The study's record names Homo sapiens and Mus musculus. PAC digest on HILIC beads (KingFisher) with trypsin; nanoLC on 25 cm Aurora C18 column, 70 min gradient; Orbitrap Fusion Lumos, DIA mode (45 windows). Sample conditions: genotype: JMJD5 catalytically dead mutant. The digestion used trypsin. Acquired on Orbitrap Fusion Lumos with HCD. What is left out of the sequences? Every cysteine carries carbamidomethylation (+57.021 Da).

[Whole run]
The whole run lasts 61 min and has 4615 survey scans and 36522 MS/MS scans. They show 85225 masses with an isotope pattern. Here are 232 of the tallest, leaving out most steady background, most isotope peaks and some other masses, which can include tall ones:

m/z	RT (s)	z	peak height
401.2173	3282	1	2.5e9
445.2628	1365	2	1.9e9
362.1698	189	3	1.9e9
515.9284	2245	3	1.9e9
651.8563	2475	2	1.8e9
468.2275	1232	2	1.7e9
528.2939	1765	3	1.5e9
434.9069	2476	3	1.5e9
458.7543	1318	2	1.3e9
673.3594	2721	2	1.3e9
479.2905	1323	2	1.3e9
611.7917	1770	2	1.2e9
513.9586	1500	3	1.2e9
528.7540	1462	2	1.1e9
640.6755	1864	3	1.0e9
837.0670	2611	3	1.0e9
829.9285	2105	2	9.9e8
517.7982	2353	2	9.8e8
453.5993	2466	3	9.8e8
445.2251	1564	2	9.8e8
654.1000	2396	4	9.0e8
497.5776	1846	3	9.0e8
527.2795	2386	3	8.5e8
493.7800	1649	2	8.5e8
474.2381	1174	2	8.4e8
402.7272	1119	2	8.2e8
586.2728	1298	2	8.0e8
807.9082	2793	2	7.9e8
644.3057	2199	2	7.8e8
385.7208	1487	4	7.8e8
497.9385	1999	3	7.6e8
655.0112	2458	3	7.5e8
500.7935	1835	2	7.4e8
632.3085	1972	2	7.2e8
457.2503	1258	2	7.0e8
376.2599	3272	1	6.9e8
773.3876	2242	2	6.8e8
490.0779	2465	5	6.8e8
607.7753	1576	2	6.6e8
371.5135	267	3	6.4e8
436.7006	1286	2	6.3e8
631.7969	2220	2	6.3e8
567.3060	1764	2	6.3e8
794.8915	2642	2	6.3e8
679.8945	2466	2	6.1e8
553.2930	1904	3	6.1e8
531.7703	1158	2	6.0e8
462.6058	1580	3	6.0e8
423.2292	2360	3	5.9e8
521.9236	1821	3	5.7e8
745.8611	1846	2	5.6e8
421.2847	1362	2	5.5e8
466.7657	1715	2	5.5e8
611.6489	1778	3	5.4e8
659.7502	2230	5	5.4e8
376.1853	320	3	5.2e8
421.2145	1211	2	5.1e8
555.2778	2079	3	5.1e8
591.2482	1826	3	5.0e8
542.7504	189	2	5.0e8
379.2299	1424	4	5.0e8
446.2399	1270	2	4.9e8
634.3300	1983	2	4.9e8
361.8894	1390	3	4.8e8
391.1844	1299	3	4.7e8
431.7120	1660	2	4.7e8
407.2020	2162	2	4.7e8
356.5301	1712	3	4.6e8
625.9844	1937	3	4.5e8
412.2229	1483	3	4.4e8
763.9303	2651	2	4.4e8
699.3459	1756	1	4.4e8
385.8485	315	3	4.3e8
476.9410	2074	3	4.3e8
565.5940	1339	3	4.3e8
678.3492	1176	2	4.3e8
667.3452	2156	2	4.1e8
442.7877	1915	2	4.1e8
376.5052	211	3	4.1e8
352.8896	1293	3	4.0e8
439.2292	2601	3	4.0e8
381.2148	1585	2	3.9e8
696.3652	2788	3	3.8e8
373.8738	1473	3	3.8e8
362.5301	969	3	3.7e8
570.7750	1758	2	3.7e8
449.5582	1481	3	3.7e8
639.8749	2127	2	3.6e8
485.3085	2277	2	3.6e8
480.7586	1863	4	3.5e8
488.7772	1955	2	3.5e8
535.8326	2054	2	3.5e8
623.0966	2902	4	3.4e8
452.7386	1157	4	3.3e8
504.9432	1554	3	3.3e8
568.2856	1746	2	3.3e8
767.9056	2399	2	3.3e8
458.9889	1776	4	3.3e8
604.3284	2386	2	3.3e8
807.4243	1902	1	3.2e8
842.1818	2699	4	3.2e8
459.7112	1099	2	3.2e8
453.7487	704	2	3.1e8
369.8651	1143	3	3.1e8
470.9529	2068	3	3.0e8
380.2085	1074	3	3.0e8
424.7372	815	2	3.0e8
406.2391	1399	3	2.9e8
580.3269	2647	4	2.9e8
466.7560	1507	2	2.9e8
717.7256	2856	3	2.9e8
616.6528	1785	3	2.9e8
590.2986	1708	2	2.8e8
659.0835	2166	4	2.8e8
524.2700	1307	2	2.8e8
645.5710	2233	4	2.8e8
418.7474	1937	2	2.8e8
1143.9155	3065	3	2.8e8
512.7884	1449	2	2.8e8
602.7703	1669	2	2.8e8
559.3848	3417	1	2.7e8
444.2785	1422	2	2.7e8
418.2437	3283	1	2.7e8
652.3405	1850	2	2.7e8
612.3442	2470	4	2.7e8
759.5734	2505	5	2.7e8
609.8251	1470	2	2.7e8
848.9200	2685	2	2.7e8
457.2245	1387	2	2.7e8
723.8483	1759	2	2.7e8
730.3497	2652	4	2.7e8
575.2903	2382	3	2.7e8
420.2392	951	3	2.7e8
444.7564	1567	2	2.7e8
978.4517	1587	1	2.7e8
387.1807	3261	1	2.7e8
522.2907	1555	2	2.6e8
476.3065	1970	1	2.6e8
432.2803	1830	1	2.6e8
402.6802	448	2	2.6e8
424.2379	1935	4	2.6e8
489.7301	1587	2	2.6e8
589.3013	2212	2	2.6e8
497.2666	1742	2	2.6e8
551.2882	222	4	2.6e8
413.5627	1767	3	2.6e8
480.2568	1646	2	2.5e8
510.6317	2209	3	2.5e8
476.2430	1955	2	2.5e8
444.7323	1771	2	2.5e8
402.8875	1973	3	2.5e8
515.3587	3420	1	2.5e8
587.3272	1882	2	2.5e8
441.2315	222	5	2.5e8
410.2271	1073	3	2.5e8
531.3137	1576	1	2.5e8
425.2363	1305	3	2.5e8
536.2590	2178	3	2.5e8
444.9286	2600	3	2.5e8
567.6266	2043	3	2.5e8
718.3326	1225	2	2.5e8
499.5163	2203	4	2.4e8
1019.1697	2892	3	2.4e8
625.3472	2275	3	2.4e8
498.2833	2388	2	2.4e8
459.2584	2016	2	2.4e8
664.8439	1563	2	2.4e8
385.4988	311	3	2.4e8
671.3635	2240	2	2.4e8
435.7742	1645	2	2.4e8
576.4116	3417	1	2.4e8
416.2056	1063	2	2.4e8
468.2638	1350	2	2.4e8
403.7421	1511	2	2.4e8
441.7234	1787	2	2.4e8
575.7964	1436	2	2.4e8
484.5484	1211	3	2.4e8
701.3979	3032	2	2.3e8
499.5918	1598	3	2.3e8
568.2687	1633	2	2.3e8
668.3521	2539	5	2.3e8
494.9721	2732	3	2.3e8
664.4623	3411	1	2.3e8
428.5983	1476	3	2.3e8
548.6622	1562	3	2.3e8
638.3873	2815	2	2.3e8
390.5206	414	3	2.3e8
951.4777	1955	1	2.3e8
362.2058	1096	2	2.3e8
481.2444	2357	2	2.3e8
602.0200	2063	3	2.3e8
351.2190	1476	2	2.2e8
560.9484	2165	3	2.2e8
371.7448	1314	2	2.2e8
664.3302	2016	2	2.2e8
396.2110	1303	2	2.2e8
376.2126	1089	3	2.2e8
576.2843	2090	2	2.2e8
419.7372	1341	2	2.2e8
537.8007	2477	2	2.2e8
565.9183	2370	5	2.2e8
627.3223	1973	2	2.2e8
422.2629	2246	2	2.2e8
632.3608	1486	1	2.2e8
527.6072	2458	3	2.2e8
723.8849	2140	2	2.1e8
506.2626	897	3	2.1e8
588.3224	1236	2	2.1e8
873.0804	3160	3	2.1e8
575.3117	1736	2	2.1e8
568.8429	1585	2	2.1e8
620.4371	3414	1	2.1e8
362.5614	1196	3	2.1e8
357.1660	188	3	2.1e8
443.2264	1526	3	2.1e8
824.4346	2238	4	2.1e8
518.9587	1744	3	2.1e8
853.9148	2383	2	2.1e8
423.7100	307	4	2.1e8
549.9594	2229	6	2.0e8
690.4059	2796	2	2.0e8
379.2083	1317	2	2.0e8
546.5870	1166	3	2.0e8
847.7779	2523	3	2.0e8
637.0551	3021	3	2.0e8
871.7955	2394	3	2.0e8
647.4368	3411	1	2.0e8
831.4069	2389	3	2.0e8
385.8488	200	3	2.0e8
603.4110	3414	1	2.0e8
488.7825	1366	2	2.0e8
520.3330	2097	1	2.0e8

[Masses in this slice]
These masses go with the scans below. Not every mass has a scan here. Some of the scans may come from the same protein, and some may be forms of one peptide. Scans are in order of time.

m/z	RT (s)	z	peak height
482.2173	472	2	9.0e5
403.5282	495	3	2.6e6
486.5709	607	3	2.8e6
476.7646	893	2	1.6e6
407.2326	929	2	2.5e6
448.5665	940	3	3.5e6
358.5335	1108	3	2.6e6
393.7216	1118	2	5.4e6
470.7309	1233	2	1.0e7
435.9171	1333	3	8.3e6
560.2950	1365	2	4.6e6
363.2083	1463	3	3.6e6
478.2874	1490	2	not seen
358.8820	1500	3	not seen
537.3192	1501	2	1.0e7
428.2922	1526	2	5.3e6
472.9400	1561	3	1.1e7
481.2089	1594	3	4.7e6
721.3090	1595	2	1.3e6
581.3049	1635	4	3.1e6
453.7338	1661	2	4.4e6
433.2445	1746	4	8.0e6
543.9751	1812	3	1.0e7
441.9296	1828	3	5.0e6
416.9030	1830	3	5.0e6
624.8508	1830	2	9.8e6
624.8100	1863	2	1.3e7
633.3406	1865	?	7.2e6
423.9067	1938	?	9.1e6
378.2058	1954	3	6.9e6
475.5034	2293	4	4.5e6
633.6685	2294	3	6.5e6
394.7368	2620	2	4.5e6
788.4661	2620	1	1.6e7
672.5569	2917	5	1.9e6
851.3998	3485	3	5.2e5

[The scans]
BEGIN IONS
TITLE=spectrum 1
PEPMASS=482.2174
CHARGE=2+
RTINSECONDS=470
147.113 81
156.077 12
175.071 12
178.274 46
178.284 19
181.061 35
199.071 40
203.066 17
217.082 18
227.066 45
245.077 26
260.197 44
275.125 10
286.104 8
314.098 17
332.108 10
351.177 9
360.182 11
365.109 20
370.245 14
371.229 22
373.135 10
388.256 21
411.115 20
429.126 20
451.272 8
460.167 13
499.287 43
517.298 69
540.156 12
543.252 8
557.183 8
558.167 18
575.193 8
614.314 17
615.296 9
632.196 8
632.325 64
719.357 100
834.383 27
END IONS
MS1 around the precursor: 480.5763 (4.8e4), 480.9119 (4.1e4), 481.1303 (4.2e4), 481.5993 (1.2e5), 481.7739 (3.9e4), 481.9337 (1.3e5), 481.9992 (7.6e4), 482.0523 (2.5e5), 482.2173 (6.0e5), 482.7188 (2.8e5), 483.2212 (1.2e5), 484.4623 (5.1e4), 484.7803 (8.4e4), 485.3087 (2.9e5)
Ions assigned:
ion	m/z
y1	147.11
internal-DS-28	175.07
internal-DS	203.07
a2	217.08
b2-18	227.07
b2	245.08
y2	260.20
b3-18	314.10
b3	332.11
y6-18^2+	351.18
y6^2+	360.18
y3-18	370.25
y3-17	371.23
internal-DEQ	373.14
y3	388.26
b4-18	429.13
internal-SDEQ	460.17
y4-18	499.29
y4	517.30
b5-18	558.17
y5-18	614.31
y5-17	615.30
y5	632.33
y6	719.36
y7	834.38
Peptide matches:
1. EDSDEQIK, 99%

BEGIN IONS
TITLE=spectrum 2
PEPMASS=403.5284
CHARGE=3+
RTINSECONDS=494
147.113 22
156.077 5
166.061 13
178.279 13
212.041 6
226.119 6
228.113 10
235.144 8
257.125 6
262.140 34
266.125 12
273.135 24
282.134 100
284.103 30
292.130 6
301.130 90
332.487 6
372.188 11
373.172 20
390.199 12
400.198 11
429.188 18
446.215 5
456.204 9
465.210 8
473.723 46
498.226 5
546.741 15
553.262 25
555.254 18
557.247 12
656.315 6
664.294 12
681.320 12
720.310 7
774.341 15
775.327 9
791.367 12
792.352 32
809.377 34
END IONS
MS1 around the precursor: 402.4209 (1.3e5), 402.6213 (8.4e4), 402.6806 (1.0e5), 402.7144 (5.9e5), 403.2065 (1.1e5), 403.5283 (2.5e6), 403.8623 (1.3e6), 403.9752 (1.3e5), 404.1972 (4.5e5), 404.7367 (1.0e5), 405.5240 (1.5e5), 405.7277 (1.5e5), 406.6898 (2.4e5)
Ions assigned:
ion	m/z
y1	147.11
a2	235.14
internal-QQ	257.13
y2	262.14
internal-HQ	266.13
internal-YH-28	273.14
internal-QY	292.13
internal-YH	301.13
y3-18	372.19
y3-17	373.17
y3	390.20
b3	400.20
internal-YHQ	429.19
y7^2+	473.72
y8-17^2+	546.74
y4	553.26
y8^2+	555.25
internal-YHQQ	557.25
b5	656.32
y5-17	664.29
y5	681.32
y6-18	791.37
y6-17	792.35
y6	809.38
Peptide matches:
1. VYHQQYQDK, 99%

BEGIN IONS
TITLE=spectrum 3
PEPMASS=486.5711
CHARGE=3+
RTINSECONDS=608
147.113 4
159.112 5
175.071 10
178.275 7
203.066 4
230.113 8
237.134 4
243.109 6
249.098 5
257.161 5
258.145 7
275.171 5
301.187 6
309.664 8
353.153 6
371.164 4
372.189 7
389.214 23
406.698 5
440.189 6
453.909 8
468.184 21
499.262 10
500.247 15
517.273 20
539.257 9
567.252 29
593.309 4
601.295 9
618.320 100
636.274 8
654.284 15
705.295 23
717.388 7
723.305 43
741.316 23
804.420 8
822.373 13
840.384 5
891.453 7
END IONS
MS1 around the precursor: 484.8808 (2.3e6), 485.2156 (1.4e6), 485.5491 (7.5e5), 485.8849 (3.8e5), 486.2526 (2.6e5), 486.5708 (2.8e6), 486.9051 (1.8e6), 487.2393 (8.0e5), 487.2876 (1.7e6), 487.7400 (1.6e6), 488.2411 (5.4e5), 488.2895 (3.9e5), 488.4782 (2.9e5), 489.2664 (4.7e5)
Ions assigned:
ion	m/z
y1	147.11
a2	175.07
b2	203.07
internal-TQ	230.11
internal-HV	237.13
internal-QN	243.11
y2-18	257.16
y2-17	258.15
y2	275.17
y5^2+	309.66
b7^2+	371.16
y3-17	372.19
y3	389.21
a4	440.19
b4	468.18
y4-18	499.26
y4-17	500.25
y4	517.27
a5	539.26
b5	567.25
y5-17	601.30
y5	618.32
b6-18	636.27
b6	654.28
y6	717.39
b7-18	723.31
b7	741.32
y7	804.42
b8-18	822.37
b8	840.38
y8	891.45
Peptide matches:
1. DSQHVSSVTQNQK, 99%

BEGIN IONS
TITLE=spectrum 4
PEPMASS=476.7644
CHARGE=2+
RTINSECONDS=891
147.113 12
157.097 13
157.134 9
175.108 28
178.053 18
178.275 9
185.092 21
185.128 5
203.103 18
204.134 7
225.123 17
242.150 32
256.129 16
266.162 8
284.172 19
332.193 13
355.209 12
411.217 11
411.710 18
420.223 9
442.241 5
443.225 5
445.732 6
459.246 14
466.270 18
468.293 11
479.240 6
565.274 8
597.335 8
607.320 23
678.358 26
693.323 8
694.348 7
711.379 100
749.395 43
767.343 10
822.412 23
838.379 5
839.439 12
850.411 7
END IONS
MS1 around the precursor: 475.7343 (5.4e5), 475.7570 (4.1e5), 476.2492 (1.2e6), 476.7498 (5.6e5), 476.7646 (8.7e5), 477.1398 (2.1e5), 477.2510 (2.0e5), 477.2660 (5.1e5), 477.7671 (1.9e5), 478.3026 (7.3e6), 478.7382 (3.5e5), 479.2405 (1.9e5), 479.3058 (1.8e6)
Ions assigned:
ion	m/z
y1	147.11
internal-LA-28	157.13
internal-LA	185.13
b2-17	225.12
b2	242.15
y2-18	266.16
y2	284.17
y3	355.21
y7-18^2+	411.22
y7-17^2+	411.71
y7^2+	420.22
y4	468.29
y5	597.34
y6-17	694.35
y6	711.38
y7-17	822.41
y7	839.44
Peptide matches:
1. LQNELAHK, 99%
Probable second peptide in the scan: TTAAFQQGK/2 at m/z 476.25, with b2 203.10, y2 204.13, y3 332.19, y5 607.32, y6 678.36, y7 749.40

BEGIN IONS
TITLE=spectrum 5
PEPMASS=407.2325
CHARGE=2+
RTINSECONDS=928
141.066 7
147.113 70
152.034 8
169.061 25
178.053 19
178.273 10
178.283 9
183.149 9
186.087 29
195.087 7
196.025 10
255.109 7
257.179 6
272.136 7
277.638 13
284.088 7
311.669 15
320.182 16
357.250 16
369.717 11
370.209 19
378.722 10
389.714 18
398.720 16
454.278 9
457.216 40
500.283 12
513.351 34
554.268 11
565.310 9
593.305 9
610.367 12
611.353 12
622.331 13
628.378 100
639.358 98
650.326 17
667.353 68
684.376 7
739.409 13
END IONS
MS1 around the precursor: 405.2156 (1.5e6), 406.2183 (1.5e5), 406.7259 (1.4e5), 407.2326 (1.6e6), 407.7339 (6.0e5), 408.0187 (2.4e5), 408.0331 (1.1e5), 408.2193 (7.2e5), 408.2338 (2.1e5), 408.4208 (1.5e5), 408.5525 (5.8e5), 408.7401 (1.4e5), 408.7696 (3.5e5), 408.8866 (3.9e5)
Ions assigned:
ion	m/z
y1	147.11
b2-17	169.06
b2	186.09
y4^2+	257.18
internal-DR	272.14
b5^2+	277.64
b3-17	284.09
y3	357.25
y6-18^2+	369.72
y6-17^2+	370.21
y6^2+	378.72
prec-17^2+	398.72
b4	457.22
y4	513.35
b5	554.27
y5-18	610.37
y5-17	611.35
y5	628.38
a6	639.36
b6-17	650.33
b6	667.35
y6-17	739.41
Peptide matches:
1. GQDRPIK, 99%

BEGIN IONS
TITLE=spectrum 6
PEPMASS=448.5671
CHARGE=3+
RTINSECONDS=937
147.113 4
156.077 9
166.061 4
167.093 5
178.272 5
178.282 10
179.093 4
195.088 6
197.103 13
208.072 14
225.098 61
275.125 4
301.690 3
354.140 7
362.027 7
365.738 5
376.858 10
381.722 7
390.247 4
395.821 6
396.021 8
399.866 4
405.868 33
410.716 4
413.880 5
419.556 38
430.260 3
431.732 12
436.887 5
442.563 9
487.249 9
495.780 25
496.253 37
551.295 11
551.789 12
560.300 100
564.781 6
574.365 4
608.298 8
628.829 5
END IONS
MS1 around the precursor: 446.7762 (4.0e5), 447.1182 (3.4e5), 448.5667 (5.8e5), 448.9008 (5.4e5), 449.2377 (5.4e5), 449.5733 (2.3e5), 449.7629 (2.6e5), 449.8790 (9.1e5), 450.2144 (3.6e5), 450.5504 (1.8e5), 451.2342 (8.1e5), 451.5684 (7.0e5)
Ions assigned:
ion	m/z
y1	147.11
a2	197.10
b2	225.10
b3	354.14
y6^2+	365.74
y3	390.25
y10^3+	419.56
y7^2+	430.26
prec-18^3+	442.56
y8^2+	495.78
y9-18^2+	551.30
y9-17^2+	551.79
y9^2+	560.30
y5	574.37
y10^2+	628.83
Peptide matches:
1. SHEMERALSRK, 99%

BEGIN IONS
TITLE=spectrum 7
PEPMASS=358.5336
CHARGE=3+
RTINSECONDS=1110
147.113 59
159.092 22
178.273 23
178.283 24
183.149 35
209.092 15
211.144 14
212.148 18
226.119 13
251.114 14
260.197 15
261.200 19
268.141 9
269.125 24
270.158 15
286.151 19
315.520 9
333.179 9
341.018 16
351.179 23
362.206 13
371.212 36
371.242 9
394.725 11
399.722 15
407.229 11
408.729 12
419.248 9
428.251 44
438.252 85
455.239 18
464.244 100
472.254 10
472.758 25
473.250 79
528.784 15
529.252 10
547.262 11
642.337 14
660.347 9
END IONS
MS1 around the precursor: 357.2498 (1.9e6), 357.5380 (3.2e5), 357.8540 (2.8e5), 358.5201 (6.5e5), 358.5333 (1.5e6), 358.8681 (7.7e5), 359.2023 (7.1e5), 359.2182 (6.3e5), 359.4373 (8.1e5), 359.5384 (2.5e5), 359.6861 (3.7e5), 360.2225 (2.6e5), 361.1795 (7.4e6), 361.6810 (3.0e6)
Ions assigned:
ion	m/z
y1	147.11
imm W	159.09
b2-18	268.14
b2-17	269.13
b2	286.15
y7^3+	315.52
y3	333.18
b5-18^2+	362.21
b5^2+	371.21
a3	371.24
y6^2+	394.73
b7-18^2+	455.24
b7^2+	464.24
y4-17	472.25
internal-WRAD	529.25
Peptide matches:
1. ERLWRADK, 90%

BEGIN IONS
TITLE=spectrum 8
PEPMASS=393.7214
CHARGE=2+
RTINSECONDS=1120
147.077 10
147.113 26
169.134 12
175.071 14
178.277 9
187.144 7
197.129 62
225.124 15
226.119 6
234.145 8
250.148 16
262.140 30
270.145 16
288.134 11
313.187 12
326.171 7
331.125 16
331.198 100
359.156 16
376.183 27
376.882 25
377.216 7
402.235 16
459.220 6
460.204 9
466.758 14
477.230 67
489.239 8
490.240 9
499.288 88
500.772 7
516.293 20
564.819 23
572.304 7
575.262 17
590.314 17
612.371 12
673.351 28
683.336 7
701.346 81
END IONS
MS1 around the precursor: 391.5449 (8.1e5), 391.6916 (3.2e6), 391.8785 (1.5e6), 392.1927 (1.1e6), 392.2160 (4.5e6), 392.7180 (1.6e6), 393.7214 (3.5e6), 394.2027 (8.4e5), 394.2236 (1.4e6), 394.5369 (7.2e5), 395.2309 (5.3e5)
Ions assigned:
ion	m/z
a2	147.08
y1	147.11
b2	175.07
y2	234.15
y5^2+	250.15
b3-18	270.15
y3-18	313.19
y3	331.20
y4	402.24
y5	499.29
y6	612.37
Peptide matches:
1. SSLPAPSK, 99%

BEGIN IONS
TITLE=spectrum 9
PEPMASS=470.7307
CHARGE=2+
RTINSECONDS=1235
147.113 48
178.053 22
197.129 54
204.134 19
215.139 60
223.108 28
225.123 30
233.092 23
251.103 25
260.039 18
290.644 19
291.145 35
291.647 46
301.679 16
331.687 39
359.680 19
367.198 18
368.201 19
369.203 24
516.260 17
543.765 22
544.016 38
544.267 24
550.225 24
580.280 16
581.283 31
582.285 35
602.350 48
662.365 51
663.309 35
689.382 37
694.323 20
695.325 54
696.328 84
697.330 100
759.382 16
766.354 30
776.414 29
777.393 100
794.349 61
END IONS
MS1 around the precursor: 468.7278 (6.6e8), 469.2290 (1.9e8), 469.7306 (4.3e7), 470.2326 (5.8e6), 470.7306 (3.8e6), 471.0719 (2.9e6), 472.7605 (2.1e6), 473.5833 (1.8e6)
Ions assigned:
ion	m/z
y1	147.11
a2	251.10
y5^2+	331.69
internal-DRLM	516.26
b4	550.23
y5	662.37
b5	663.31
y6-18	759.38
a6	766.35
y6	777.39
b6	794.35
Peptide matches:
1. YDDRLMK, 99%

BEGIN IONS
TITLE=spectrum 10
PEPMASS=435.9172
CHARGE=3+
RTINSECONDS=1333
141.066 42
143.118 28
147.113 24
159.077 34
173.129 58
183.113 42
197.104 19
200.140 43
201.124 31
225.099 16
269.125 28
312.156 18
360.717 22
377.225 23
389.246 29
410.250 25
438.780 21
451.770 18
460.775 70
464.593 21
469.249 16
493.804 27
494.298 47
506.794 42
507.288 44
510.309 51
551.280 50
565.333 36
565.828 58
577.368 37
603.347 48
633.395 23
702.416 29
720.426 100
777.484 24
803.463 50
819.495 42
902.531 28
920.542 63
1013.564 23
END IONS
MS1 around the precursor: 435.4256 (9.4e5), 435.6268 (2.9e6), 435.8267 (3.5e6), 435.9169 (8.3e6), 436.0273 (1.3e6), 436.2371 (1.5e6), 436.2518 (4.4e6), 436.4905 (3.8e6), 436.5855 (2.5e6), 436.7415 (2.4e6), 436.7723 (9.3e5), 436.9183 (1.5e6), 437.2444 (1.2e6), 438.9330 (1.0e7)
Ions assigned: no assignments
Peptide matches: no peptide assigned

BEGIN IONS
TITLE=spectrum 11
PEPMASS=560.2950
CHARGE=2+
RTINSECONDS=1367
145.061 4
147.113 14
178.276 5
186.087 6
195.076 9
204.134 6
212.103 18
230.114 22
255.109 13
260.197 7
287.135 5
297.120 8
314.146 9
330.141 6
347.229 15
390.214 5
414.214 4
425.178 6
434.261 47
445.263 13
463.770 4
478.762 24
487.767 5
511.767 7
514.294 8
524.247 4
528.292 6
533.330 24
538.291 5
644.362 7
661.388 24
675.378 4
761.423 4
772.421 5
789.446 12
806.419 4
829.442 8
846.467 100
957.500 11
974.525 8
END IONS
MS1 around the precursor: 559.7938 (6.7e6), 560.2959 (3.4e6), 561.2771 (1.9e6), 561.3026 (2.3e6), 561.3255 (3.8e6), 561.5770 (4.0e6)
Ions assigned:
ion	m/z
y1	147.11
y2	204.13
y6	675.38
y7	806.42
Peptide matches:
1. AELMTDRVGK, 90%

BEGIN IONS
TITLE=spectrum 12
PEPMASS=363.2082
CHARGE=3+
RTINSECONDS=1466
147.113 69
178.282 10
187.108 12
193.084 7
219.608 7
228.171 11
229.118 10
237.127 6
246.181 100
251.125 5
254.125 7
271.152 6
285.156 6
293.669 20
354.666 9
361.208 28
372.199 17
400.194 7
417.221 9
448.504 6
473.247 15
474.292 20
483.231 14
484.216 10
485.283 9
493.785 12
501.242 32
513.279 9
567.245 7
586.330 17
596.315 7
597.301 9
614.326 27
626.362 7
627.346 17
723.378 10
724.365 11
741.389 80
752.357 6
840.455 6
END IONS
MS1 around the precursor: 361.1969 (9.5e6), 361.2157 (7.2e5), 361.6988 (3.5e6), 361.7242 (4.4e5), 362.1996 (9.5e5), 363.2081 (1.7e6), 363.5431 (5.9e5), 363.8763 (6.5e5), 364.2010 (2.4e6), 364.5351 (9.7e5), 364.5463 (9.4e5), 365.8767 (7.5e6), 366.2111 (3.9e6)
Ions assigned:
ion	m/z
y1	147.11
y2-18	228.17
internal-LD	229.12
y2	246.18
b4^2+	251.13
internal-NR	271.15
y3	361.21
b3	372.20
internal-NRE	400.19
a4	473.25
y4	474.29
b4-18	483.23
b4-17	484.22
y8^2+	493.79
b4	501.24
internal-NREL	513.28
a5	586.33
b5-18	596.32
b5-17	597.30
b5	614.33
Peptide matches:
1. TNRELLDVK, 99%

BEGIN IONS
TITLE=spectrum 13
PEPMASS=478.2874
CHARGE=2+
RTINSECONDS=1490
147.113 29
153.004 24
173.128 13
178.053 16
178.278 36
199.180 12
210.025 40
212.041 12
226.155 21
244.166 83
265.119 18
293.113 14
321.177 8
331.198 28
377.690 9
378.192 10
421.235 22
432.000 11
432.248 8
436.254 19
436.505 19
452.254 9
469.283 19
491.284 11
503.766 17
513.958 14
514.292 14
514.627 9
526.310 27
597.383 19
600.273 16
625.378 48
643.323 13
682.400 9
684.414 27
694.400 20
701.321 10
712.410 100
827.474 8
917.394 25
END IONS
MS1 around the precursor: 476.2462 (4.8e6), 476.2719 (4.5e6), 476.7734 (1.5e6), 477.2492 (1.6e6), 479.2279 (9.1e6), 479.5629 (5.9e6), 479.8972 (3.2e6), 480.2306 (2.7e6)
Ions assigned:
ion	m/z
y1	147.11
y2-18	226.16
y2	244.17
y3	331.20
prec-18^2+	469.28
b5	526.31
a6	597.38
b6	625.38
a7	684.41
b7-18	694.40
b7	712.41
Peptide matches:
1. (+43.01)-GRGLVVSPK, 45%

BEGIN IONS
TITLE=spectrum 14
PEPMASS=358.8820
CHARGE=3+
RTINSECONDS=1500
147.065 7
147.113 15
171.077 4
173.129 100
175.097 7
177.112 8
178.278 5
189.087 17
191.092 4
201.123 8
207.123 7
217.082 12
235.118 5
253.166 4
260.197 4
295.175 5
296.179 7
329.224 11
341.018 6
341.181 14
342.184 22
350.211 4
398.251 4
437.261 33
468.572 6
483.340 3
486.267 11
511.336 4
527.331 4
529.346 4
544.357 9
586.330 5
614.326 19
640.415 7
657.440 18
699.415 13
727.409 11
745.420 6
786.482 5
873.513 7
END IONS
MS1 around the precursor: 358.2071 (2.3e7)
Ions assigned:
ion	m/z
y1	147.11
a2	173.13
internal-SE-28	189.09
b2	201.12
internal-SE	217.08
y2	260.20
y5^2+	329.22
internal-IRQ	398.25
y7^2+	437.26
internal-SEIR	486.27
internal-IRQL	511.34
y4-17	527.33
y4	544.36
y5-17	640.42
y5	657.44
y6	786.48
y7	873.51
Peptide matches:
1. SLSEIRQLK isolated at M+1, 99%

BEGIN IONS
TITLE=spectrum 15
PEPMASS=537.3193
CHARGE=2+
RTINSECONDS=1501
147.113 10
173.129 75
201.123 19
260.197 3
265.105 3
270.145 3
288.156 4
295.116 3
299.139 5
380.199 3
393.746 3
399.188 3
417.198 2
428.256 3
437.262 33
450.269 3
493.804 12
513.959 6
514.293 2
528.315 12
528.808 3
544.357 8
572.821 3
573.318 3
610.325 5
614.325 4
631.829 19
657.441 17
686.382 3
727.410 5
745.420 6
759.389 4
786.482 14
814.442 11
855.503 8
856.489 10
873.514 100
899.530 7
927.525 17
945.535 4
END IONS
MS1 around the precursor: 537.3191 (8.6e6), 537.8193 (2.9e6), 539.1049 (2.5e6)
Ions assigned:
ion	m/z
y1	147.11
a2	173.13
b2	201.12
y2	260.20
b3-18	270.15
b3	288.16
y6^2+	393.75
b4-18	399.19
b4	417.20
y7-18^2+	428.26
y7^2+	437.26
y8^2+	493.80
prec-18^2+	528.32
prec-17^2+	528.81
y4	544.36
y5	657.44
b6	686.38
y6	786.48
b7	814.44
y7-18	855.50
y7-17	856.49
y7	873.51
a8	899.53
b8	927.53
Peptide matches:
1. SLSEIRQLK, 99%

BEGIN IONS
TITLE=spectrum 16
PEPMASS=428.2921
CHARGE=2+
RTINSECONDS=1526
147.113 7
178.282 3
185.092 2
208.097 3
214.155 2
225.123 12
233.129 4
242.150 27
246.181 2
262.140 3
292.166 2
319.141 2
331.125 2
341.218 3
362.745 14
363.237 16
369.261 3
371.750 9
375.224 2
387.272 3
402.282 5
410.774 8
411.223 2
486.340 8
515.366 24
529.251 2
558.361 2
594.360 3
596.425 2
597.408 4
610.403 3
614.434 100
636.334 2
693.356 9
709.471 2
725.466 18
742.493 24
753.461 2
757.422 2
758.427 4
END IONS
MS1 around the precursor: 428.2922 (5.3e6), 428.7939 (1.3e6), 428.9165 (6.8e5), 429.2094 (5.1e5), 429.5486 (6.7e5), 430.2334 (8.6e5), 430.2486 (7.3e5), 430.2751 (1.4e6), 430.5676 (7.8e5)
Ions assigned:
ion	m/z
y1	147.11
a2	214.16
b2-17	225.12
b2	242.15
y2	246.18
b3	341.22
y6-17^2+	363.24
internal-VLR	369.26
y6^2+	371.75
y3	402.28
y4	515.37
y5-17	597.41
b5	610.40
y5	614.43
b6	709.47
y6-17	725.47
y6	742.49
Peptide matches:
1. LQVLRVK, 99%

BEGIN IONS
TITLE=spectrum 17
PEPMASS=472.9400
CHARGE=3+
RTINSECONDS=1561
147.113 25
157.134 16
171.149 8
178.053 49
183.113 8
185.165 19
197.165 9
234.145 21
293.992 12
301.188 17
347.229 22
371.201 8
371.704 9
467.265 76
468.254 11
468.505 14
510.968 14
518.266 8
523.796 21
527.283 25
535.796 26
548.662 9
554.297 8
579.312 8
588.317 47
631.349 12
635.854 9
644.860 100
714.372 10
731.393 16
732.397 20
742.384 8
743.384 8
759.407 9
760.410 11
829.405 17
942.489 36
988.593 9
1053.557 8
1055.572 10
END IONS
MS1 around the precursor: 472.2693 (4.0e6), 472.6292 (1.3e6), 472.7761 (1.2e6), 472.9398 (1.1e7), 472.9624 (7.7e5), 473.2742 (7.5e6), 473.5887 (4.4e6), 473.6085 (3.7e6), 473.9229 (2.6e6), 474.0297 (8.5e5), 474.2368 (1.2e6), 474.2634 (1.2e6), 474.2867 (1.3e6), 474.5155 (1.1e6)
Ions assigned:
ion	m/z
y1	147.11
y2	234.15
y3	347.23
prec-17^3+	467.27
y9^2+	523.80
b9-17^2+	527.28
b9^2+	535.80
y10-18^2+	579.31
y10^2+	588.32
b11^2+	635.85
y11^2+	644.86
b9-17	1053.56
Peptide matches:
1. KLETREVVDLSK, 99%

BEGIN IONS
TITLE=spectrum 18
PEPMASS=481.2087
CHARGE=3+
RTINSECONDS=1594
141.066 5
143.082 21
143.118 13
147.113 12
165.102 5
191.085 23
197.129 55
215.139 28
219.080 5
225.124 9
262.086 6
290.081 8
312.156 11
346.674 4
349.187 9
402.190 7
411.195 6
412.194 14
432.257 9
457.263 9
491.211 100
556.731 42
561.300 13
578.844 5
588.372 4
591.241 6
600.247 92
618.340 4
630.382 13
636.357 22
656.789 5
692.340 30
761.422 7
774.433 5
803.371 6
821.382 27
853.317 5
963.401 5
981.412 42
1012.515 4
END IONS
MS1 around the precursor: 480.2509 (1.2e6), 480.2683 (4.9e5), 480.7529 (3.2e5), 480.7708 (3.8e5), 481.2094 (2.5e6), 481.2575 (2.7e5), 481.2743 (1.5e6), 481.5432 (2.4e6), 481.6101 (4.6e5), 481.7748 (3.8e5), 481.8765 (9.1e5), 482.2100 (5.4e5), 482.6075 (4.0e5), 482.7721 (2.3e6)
Ions assigned:
ion	m/z
y1	147.11
internal-SM-28	191.09
a2	215.14
internal-SM	219.08
b2-18	225.12
internal-CE-28	262.09
internal-CE	290.08
b3-18	312.16
y5^2+	346.67
y6-18^2+	402.19
y6^2+	411.20
y3	432.26
y7^2+	491.21
y8^2+	556.73
y4	561.30
y9-18^2+	591.24
y9^2+	600.25
y10^2+	656.79
y5	692.34
y6-18	803.37
y6	821.38
y7-18	963.40
y7	981.41
Peptide matches:
1. ELSMCEMEREK, 99%

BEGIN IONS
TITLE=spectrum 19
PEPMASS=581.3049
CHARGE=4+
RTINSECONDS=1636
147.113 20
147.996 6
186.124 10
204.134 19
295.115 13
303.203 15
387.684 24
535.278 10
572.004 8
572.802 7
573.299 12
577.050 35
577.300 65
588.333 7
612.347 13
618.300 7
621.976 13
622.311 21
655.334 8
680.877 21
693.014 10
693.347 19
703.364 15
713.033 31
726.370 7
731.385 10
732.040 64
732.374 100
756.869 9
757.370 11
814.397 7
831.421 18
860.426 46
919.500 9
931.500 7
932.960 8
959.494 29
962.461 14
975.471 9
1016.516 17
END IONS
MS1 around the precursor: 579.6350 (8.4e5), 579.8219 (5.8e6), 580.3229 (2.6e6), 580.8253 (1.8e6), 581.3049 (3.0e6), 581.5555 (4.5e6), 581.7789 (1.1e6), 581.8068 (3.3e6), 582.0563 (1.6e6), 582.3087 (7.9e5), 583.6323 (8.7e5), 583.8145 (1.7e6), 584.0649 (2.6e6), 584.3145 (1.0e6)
Ions assigned:
ion	m/z
y1	147.11
b2	186.12
prec-17^4+	577.05
prec-17^4+ isotope	577.30
y5	588.33
b11^2+	612.35
b16^3+	621.98
b16^3+ isotope	622.31
b12^2+	680.88
b18^3+	693.01
b18^3+ isotope	693.35
y6	703.36
y18^3+	713.03
y19^3+	732.04
y19^3+ isotope	732.37
y7-17	814.40
y7	831.42
y8	962.46
Peptide matches:
1. KGPSLQQRNLTHMQDEVNVK, 99%
Probable second peptide in the scan: RANEFLEVGK/2 at m/z 581.81, with y2 204.13, y3 303.20, b5 618.30, b6 731.39, b7 860.43, b8 959.49, b9 1016.52

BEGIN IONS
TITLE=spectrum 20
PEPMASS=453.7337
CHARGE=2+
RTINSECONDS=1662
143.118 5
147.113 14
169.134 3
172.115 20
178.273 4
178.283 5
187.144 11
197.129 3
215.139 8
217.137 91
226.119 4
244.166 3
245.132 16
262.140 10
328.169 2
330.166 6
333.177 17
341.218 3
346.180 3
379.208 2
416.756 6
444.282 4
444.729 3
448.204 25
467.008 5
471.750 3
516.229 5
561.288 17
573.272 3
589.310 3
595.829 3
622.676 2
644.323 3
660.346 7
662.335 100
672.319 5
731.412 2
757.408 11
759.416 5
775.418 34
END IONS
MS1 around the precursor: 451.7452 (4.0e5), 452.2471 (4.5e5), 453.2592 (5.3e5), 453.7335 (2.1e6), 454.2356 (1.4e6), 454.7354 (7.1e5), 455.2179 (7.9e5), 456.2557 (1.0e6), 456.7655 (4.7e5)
Ions assigned:
ion	m/z
y1	147.11
internal-LT-28	187.14
internal-LT-18	197.13
internal-LT	215.14
a2	217.14
b2	245.13
y2	262.14
b3-18	328.17
internal-TID	330.17
y3	333.18
b3	346.18
y7-18^2+	379.21
prec-18^2+	444.73
y4	448.20
y5	561.29
y6-18	644.32
y6	662.34
y7-18	757.41
y7	775.42
Peptide matches:
1. MLTIDADK, 99%

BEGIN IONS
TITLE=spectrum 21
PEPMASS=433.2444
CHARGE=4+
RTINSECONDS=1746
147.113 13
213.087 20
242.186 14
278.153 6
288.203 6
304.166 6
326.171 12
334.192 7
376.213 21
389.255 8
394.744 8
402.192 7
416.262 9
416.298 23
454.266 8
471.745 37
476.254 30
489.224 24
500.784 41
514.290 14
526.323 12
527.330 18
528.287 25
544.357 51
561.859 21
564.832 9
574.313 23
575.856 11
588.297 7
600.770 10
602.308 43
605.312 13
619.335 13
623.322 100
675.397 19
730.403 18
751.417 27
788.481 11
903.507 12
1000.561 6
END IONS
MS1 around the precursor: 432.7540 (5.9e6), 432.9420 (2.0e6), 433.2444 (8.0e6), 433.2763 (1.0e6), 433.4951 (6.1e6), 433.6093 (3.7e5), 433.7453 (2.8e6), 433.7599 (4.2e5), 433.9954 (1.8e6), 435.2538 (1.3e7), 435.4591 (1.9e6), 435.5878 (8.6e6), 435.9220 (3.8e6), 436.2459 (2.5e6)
Ions assigned:
ion	m/z
y1	147.11
internal-PD	213.09
internal-PDL	326.17
y8^3+	334.19
y6^2+	394.74
b3	402.19
y3	416.30
internal-LKPD	454.27
b8^2+	471.75
b4	489.22
y8^2+	500.78
y4-17	527.33
b9^2+	528.29
y4	544.36
y9^2+	564.83
a5	574.31
b5	602.31
y5	675.40
b6	730.40
y6	788.48
y7	903.51
y8	1000.56
Peptide matches:
1. RMNSLKPDLMQLRK, 99%
Probable second peptide in the scan: IKFPTMK/2 at m/z 432.75, with b2 242.19, y2 278.15, b3 389.26, y4 476.25, y5 623.32, y6 751.42

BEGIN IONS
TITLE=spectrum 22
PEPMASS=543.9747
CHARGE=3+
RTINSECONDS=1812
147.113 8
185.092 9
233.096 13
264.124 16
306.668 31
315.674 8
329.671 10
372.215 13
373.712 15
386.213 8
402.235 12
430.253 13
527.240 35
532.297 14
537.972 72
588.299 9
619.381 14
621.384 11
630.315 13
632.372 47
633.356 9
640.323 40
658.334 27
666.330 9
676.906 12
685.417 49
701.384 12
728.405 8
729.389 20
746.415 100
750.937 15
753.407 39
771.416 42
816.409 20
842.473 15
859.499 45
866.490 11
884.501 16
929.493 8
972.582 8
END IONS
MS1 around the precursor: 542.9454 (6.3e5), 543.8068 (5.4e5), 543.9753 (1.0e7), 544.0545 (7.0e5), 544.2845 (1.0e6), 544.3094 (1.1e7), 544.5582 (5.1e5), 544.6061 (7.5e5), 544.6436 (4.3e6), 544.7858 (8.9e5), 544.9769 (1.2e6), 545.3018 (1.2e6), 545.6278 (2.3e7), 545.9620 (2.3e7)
Ions assigned:
ion	m/z
y1	147.11
a2	233.10
b4-18^2+	264.12
b5^2+	329.67
y6^2+	373.71
b6^2+	386.21
y7^2+	430.25
b4-18	527.24
prec-18^3+	537.97
y10^2+	621.38
y5	632.37
b5-18	640.32
b5	658.33
y11-17^2+	676.91
y11^2+	685.42
y6-18	728.41
y6-17	729.39
y6	746.42
y12^2+	750.94
b6-18	753.41
b6	771.42
y7-17	842.47
y7	859.50
b7-18	866.49
b7	884.50
y8	972.58
Peptide matches:
1. EMQRILLNSERLK, 99%

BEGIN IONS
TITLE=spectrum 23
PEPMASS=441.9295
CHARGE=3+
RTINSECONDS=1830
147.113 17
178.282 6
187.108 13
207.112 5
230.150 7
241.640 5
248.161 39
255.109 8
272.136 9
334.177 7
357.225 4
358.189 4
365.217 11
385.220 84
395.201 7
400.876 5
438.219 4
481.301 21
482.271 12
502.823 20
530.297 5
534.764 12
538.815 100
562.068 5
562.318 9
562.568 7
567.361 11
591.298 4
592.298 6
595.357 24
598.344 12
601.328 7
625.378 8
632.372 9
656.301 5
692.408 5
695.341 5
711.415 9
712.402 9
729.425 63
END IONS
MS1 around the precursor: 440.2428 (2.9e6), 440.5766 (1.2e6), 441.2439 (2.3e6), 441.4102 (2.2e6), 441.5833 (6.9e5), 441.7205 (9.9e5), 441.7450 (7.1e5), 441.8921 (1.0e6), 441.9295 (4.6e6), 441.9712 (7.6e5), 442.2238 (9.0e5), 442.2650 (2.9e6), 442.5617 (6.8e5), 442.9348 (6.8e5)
Ions assigned:
ion	m/z
y1	147.11
y2-18	230.15
b4^2+	241.64
y2	248.16
b2-17	255.11
b2	272.14
a3	357.23
y6^2+	365.22
b3	385.22
b8^2+	481.30
b4	482.27
b9-17^2+	530.30
b9^2+	538.82
a5	567.36
b5	595.36
y5	632.37
b6	692.41
y6-18	711.42
y6-17	712.40
y6	729.43
Peptide matches:
1. DRLPLPLRDTK, 99%

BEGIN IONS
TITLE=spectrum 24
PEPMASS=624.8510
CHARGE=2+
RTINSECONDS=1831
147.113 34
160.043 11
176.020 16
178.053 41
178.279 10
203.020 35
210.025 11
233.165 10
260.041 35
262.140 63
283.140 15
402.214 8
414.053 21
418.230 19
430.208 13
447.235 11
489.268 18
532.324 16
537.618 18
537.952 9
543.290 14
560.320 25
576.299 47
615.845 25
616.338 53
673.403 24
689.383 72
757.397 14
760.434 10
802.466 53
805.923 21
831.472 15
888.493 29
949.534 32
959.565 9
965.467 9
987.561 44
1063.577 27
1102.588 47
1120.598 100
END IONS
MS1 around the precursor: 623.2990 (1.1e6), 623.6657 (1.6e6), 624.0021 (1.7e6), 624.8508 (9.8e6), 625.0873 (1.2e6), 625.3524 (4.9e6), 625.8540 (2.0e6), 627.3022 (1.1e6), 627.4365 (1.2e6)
Ions assigned:
ion	m/z
y1	147.11
y2	262.14
b3-17	283.14
y4	418.23
b4-17	430.21
b4	447.24
y5	489.27
a5	532.32
b5-17	543.29
b5	560.32
y6	576.30
prec-18^2+	615.85
prec-17^2+	616.34
b6	673.40
y7	689.38
b7	760.43
y8	802.47
b8	831.47
b9	888.49
y9	949.53
a10	959.57
b10	987.56
y10	1063.58
b11	1102.59
y11	1120.60
Peptide matches:
1. KGNFILSAGVDK, 99%

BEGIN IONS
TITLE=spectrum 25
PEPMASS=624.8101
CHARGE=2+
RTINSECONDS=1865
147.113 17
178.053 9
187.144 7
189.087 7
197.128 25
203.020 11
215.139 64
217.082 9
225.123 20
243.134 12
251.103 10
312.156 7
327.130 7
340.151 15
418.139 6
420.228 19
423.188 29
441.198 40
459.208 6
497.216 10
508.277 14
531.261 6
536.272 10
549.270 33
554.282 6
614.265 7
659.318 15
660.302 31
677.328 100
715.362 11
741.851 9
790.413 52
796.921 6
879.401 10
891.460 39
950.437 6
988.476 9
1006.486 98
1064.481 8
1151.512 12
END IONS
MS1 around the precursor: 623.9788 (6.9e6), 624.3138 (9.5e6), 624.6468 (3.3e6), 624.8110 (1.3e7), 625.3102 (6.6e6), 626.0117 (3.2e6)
Ions assigned:
ion	m/z
y1	147.11
internal-DT-28	189.09
a2	215.14
internal-DT	217.08
b2-18	225.12
b2	243.13
b3-18	340.15
internal-QEC	418.14
y3	420.23
b4-18	441.20
b4	459.21
y4-18	531.26
y4	549.27
b5-18	554.28
y5-18	659.32
y5-17	660.30
y5	677.33
y6	790.41
y7	891.46
y8-18	988.48
y8	1006.49
Peptide matches:
1. ELDTIQECIK, 99%

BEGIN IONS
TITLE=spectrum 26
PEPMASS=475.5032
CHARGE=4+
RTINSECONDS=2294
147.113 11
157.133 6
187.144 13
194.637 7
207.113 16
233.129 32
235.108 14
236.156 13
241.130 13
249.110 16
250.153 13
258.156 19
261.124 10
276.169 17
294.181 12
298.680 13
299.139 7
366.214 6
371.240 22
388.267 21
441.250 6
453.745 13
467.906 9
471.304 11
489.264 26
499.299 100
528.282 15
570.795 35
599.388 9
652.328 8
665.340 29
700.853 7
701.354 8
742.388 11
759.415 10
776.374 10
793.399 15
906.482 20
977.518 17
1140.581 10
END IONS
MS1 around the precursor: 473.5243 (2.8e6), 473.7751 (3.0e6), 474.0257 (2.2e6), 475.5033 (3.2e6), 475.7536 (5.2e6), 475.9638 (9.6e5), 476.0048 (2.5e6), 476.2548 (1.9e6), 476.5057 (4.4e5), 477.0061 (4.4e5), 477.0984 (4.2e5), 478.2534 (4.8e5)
Ions assigned:
ion	m/z
y1	147.11
internal-YA-28	207.11
internal-PY-28	233.13
internal-YA	235.11
b2-17	241.13
b4^2+	250.15
b2	258.16
internal-PY	261.12
y2-18	276.17
y2	294.18
b5^2+	298.68
b3	371.24
y3	441.25
y7^2+	453.75
a4	471.30
y8^2+	489.26
b4	499.30
y4	528.28
y9^2+	570.80
y10^2+	652.33
y5	665.34
y11^2+	700.85
y11^2+ isotope	701.35
b6-17	742.39
b6	759.42
y6-17	776.37
y6	793.40
y7	906.48
y8	977.52
y9	1140.58
Peptide matches:
1. TRIQPYYALQHSFFK, 99%

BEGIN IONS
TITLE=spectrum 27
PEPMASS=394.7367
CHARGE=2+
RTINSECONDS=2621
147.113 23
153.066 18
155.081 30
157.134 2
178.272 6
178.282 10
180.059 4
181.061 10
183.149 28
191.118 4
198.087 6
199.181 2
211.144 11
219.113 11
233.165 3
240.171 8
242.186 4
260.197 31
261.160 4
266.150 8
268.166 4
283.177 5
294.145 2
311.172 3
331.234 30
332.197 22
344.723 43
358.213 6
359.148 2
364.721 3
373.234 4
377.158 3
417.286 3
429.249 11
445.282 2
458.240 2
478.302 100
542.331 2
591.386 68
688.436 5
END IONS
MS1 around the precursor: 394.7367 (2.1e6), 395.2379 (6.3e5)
Ions assigned:
ion	m/z
y1	147.11
internal-PI-28	183.15
internal-FA-28	191.12
b2	198.09
internal-PI	211.14
internal-FA	219.11
internal-IF-28	233.17
y2-18	242.19
y2	260.20
internal-IF	261.16
a3	283.18
b3	311.17
y3	331.23
internal-IFA	332.20
y6^2+	344.72
internal-PIF	358.21
internal-PIFA	429.25
internal-IFAL	445.28
b4	458.24
y4	478.30
internal-PIFAL	542.33
y5	591.39
y6	688.44
Peptide matches:
1. (+43.01)-GPIFALK, 85%

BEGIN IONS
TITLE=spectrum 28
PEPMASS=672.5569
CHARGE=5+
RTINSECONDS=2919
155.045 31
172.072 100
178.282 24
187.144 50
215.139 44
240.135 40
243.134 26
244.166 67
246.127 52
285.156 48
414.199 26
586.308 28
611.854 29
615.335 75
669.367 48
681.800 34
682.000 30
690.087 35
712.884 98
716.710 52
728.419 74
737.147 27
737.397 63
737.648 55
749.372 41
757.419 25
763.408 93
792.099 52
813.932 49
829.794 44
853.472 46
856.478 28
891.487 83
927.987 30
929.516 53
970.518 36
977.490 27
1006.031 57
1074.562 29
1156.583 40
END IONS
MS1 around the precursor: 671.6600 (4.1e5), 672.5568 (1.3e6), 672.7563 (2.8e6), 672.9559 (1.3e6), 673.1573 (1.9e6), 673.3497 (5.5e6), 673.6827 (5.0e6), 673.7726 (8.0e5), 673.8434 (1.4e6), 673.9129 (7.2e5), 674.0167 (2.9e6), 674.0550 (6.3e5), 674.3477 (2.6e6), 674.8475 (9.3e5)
Ions assigned:
ion	m/z
b2-17	155.05
b2	172.07
internal-IT-28	187.14
internal-IT	215.14
internal-LE	243.13
b3	285.16
b4	414.20
y12^2+	611.85
y13^2+	669.37
y14^2+	712.88
y21^3+	716.71
y15^2+	763.41
y23^3+	792.10
y16^2+	813.93
y24^3+	829.79
y25^3+	853.47
y26^3+	891.49
y18^2+	927.99
y20^2+	1006.03
y21^2+	1074.56
Peptide matches:
1. GNLECLNAILIHGVDITTSDTAGRNALHLAAK, 90%

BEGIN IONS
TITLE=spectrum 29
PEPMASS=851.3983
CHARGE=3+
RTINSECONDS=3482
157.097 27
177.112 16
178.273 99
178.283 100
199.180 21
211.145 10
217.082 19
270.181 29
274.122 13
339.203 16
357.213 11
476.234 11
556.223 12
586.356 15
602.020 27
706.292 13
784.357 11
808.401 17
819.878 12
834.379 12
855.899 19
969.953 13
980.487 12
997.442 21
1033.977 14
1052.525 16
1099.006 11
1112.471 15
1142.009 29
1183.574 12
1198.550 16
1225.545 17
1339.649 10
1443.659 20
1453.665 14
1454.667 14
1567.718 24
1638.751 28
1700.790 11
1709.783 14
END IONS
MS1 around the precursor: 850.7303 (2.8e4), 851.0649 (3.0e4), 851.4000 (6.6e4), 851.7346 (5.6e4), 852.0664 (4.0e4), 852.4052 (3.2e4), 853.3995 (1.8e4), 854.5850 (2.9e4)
Ions assigned: no assignments
Peptide matches: no confident match

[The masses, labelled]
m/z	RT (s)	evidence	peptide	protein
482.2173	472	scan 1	EDSDEQIK	UACA
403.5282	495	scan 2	VYHQQYQDK	PIK3R2
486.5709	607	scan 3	DSQHVSSVTQNQK	AFF1
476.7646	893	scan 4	LQNELAHK	UACA
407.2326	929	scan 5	GQDRPIK	TBL1XR1
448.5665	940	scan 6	SHEMERALSRK	UACA
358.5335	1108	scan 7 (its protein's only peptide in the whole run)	ERLWRADK	LRRC8A (rests on one peptide)
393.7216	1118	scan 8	SSLPAPSK	AFF1
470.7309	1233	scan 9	YDDRLMK	UACA
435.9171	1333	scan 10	unknown	-
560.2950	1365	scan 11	AELMTDRVGK	AFF1
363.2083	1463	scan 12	TNRELLDVK	UACA
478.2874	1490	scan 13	(+43.01)-GRGLVVSPK (only a guess)	TXNL4A, if the peptide is right
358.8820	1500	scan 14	SLSEIRQLK isolated at M+1	UACA
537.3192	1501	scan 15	SLSEIRQLK	UACA
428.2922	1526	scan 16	LQVLRVK	AFG2A
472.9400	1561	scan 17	KLETREVVDLSK	UACA
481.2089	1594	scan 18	ELSMCEMEREK	UACA
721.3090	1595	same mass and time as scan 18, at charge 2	ELSMCEMEREK	UACA
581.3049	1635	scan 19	KGPSLQQRNLTHMQDEVNVK	UACA
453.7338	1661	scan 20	MLTIDADK	HIPK2 (or a close relative)
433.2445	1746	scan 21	RMNSLKPDLMQLRK	PIK3R2
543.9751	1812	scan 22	EMQRILLNSERLK	PIK3R2
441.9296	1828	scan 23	DRLPLPLRDTK	AFF1
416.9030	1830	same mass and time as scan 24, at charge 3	KGNFILSAGVDK	TBL1XR1
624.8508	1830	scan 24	KGNFILSAGVDK	TBL1XR1
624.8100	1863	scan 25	ELDTIQECIK	UACA
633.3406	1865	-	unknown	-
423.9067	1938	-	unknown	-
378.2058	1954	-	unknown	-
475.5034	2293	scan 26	TRIQPYYALQHSFFK	DYRK1A
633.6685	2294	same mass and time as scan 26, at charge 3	TRIQPYYALQHSFFK	DYRK1A
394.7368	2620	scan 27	(+43.01)-GPIFALK	TBL1XR1 (or a close relative)
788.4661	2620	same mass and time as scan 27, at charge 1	(+43.01)-GPIFALK	TBL1XR1 (or a close relative)
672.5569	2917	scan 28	GNLECLNAILIHGVDITTSDTAGRNALHLAAK	UACA
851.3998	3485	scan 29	unknown	-

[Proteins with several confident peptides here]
- Scans 1, 4, 6, 9, 12, 14, 15, 17, 18, 19, 25 and 28: 11 peptides of Uveal autoantigen with coiled-coil domains and ankyrin repeats (UACA, Q9BZF9). These scans cover residues 34-40, 79-110, 268-287, 463-470, 486-493, 594-604, 660-668, 879-887, 973-982, 1054-1064 and 1217-1228 of its 1416 residues.
- Scans 2, 21 and 22: 3 peptides of Phosphatidylinositol 3-kinase regulatory subunit beta (PIK3R2, O00459). These scans cover residues 448-456, 517-529 and 559-572 of its 728 residues.
- Scans 3, 8, 11 and 23: 4 peptides of AF4/FMR2 family member 1 (AFF1, P51825). These scans cover residues 391-403, 674-681, 737-747 and 978-987 of its 1210 residues.
- Scans 5, 24 and 27: 3 peptides of F-box-like/WD repeat-containing protein TBL1XR1 (TBL1XR1, Q9BZK7). These scans cover residues 267-273, 277-288 and 337-343 of its 514 residues. 1 of the peptides could also come from a close relative.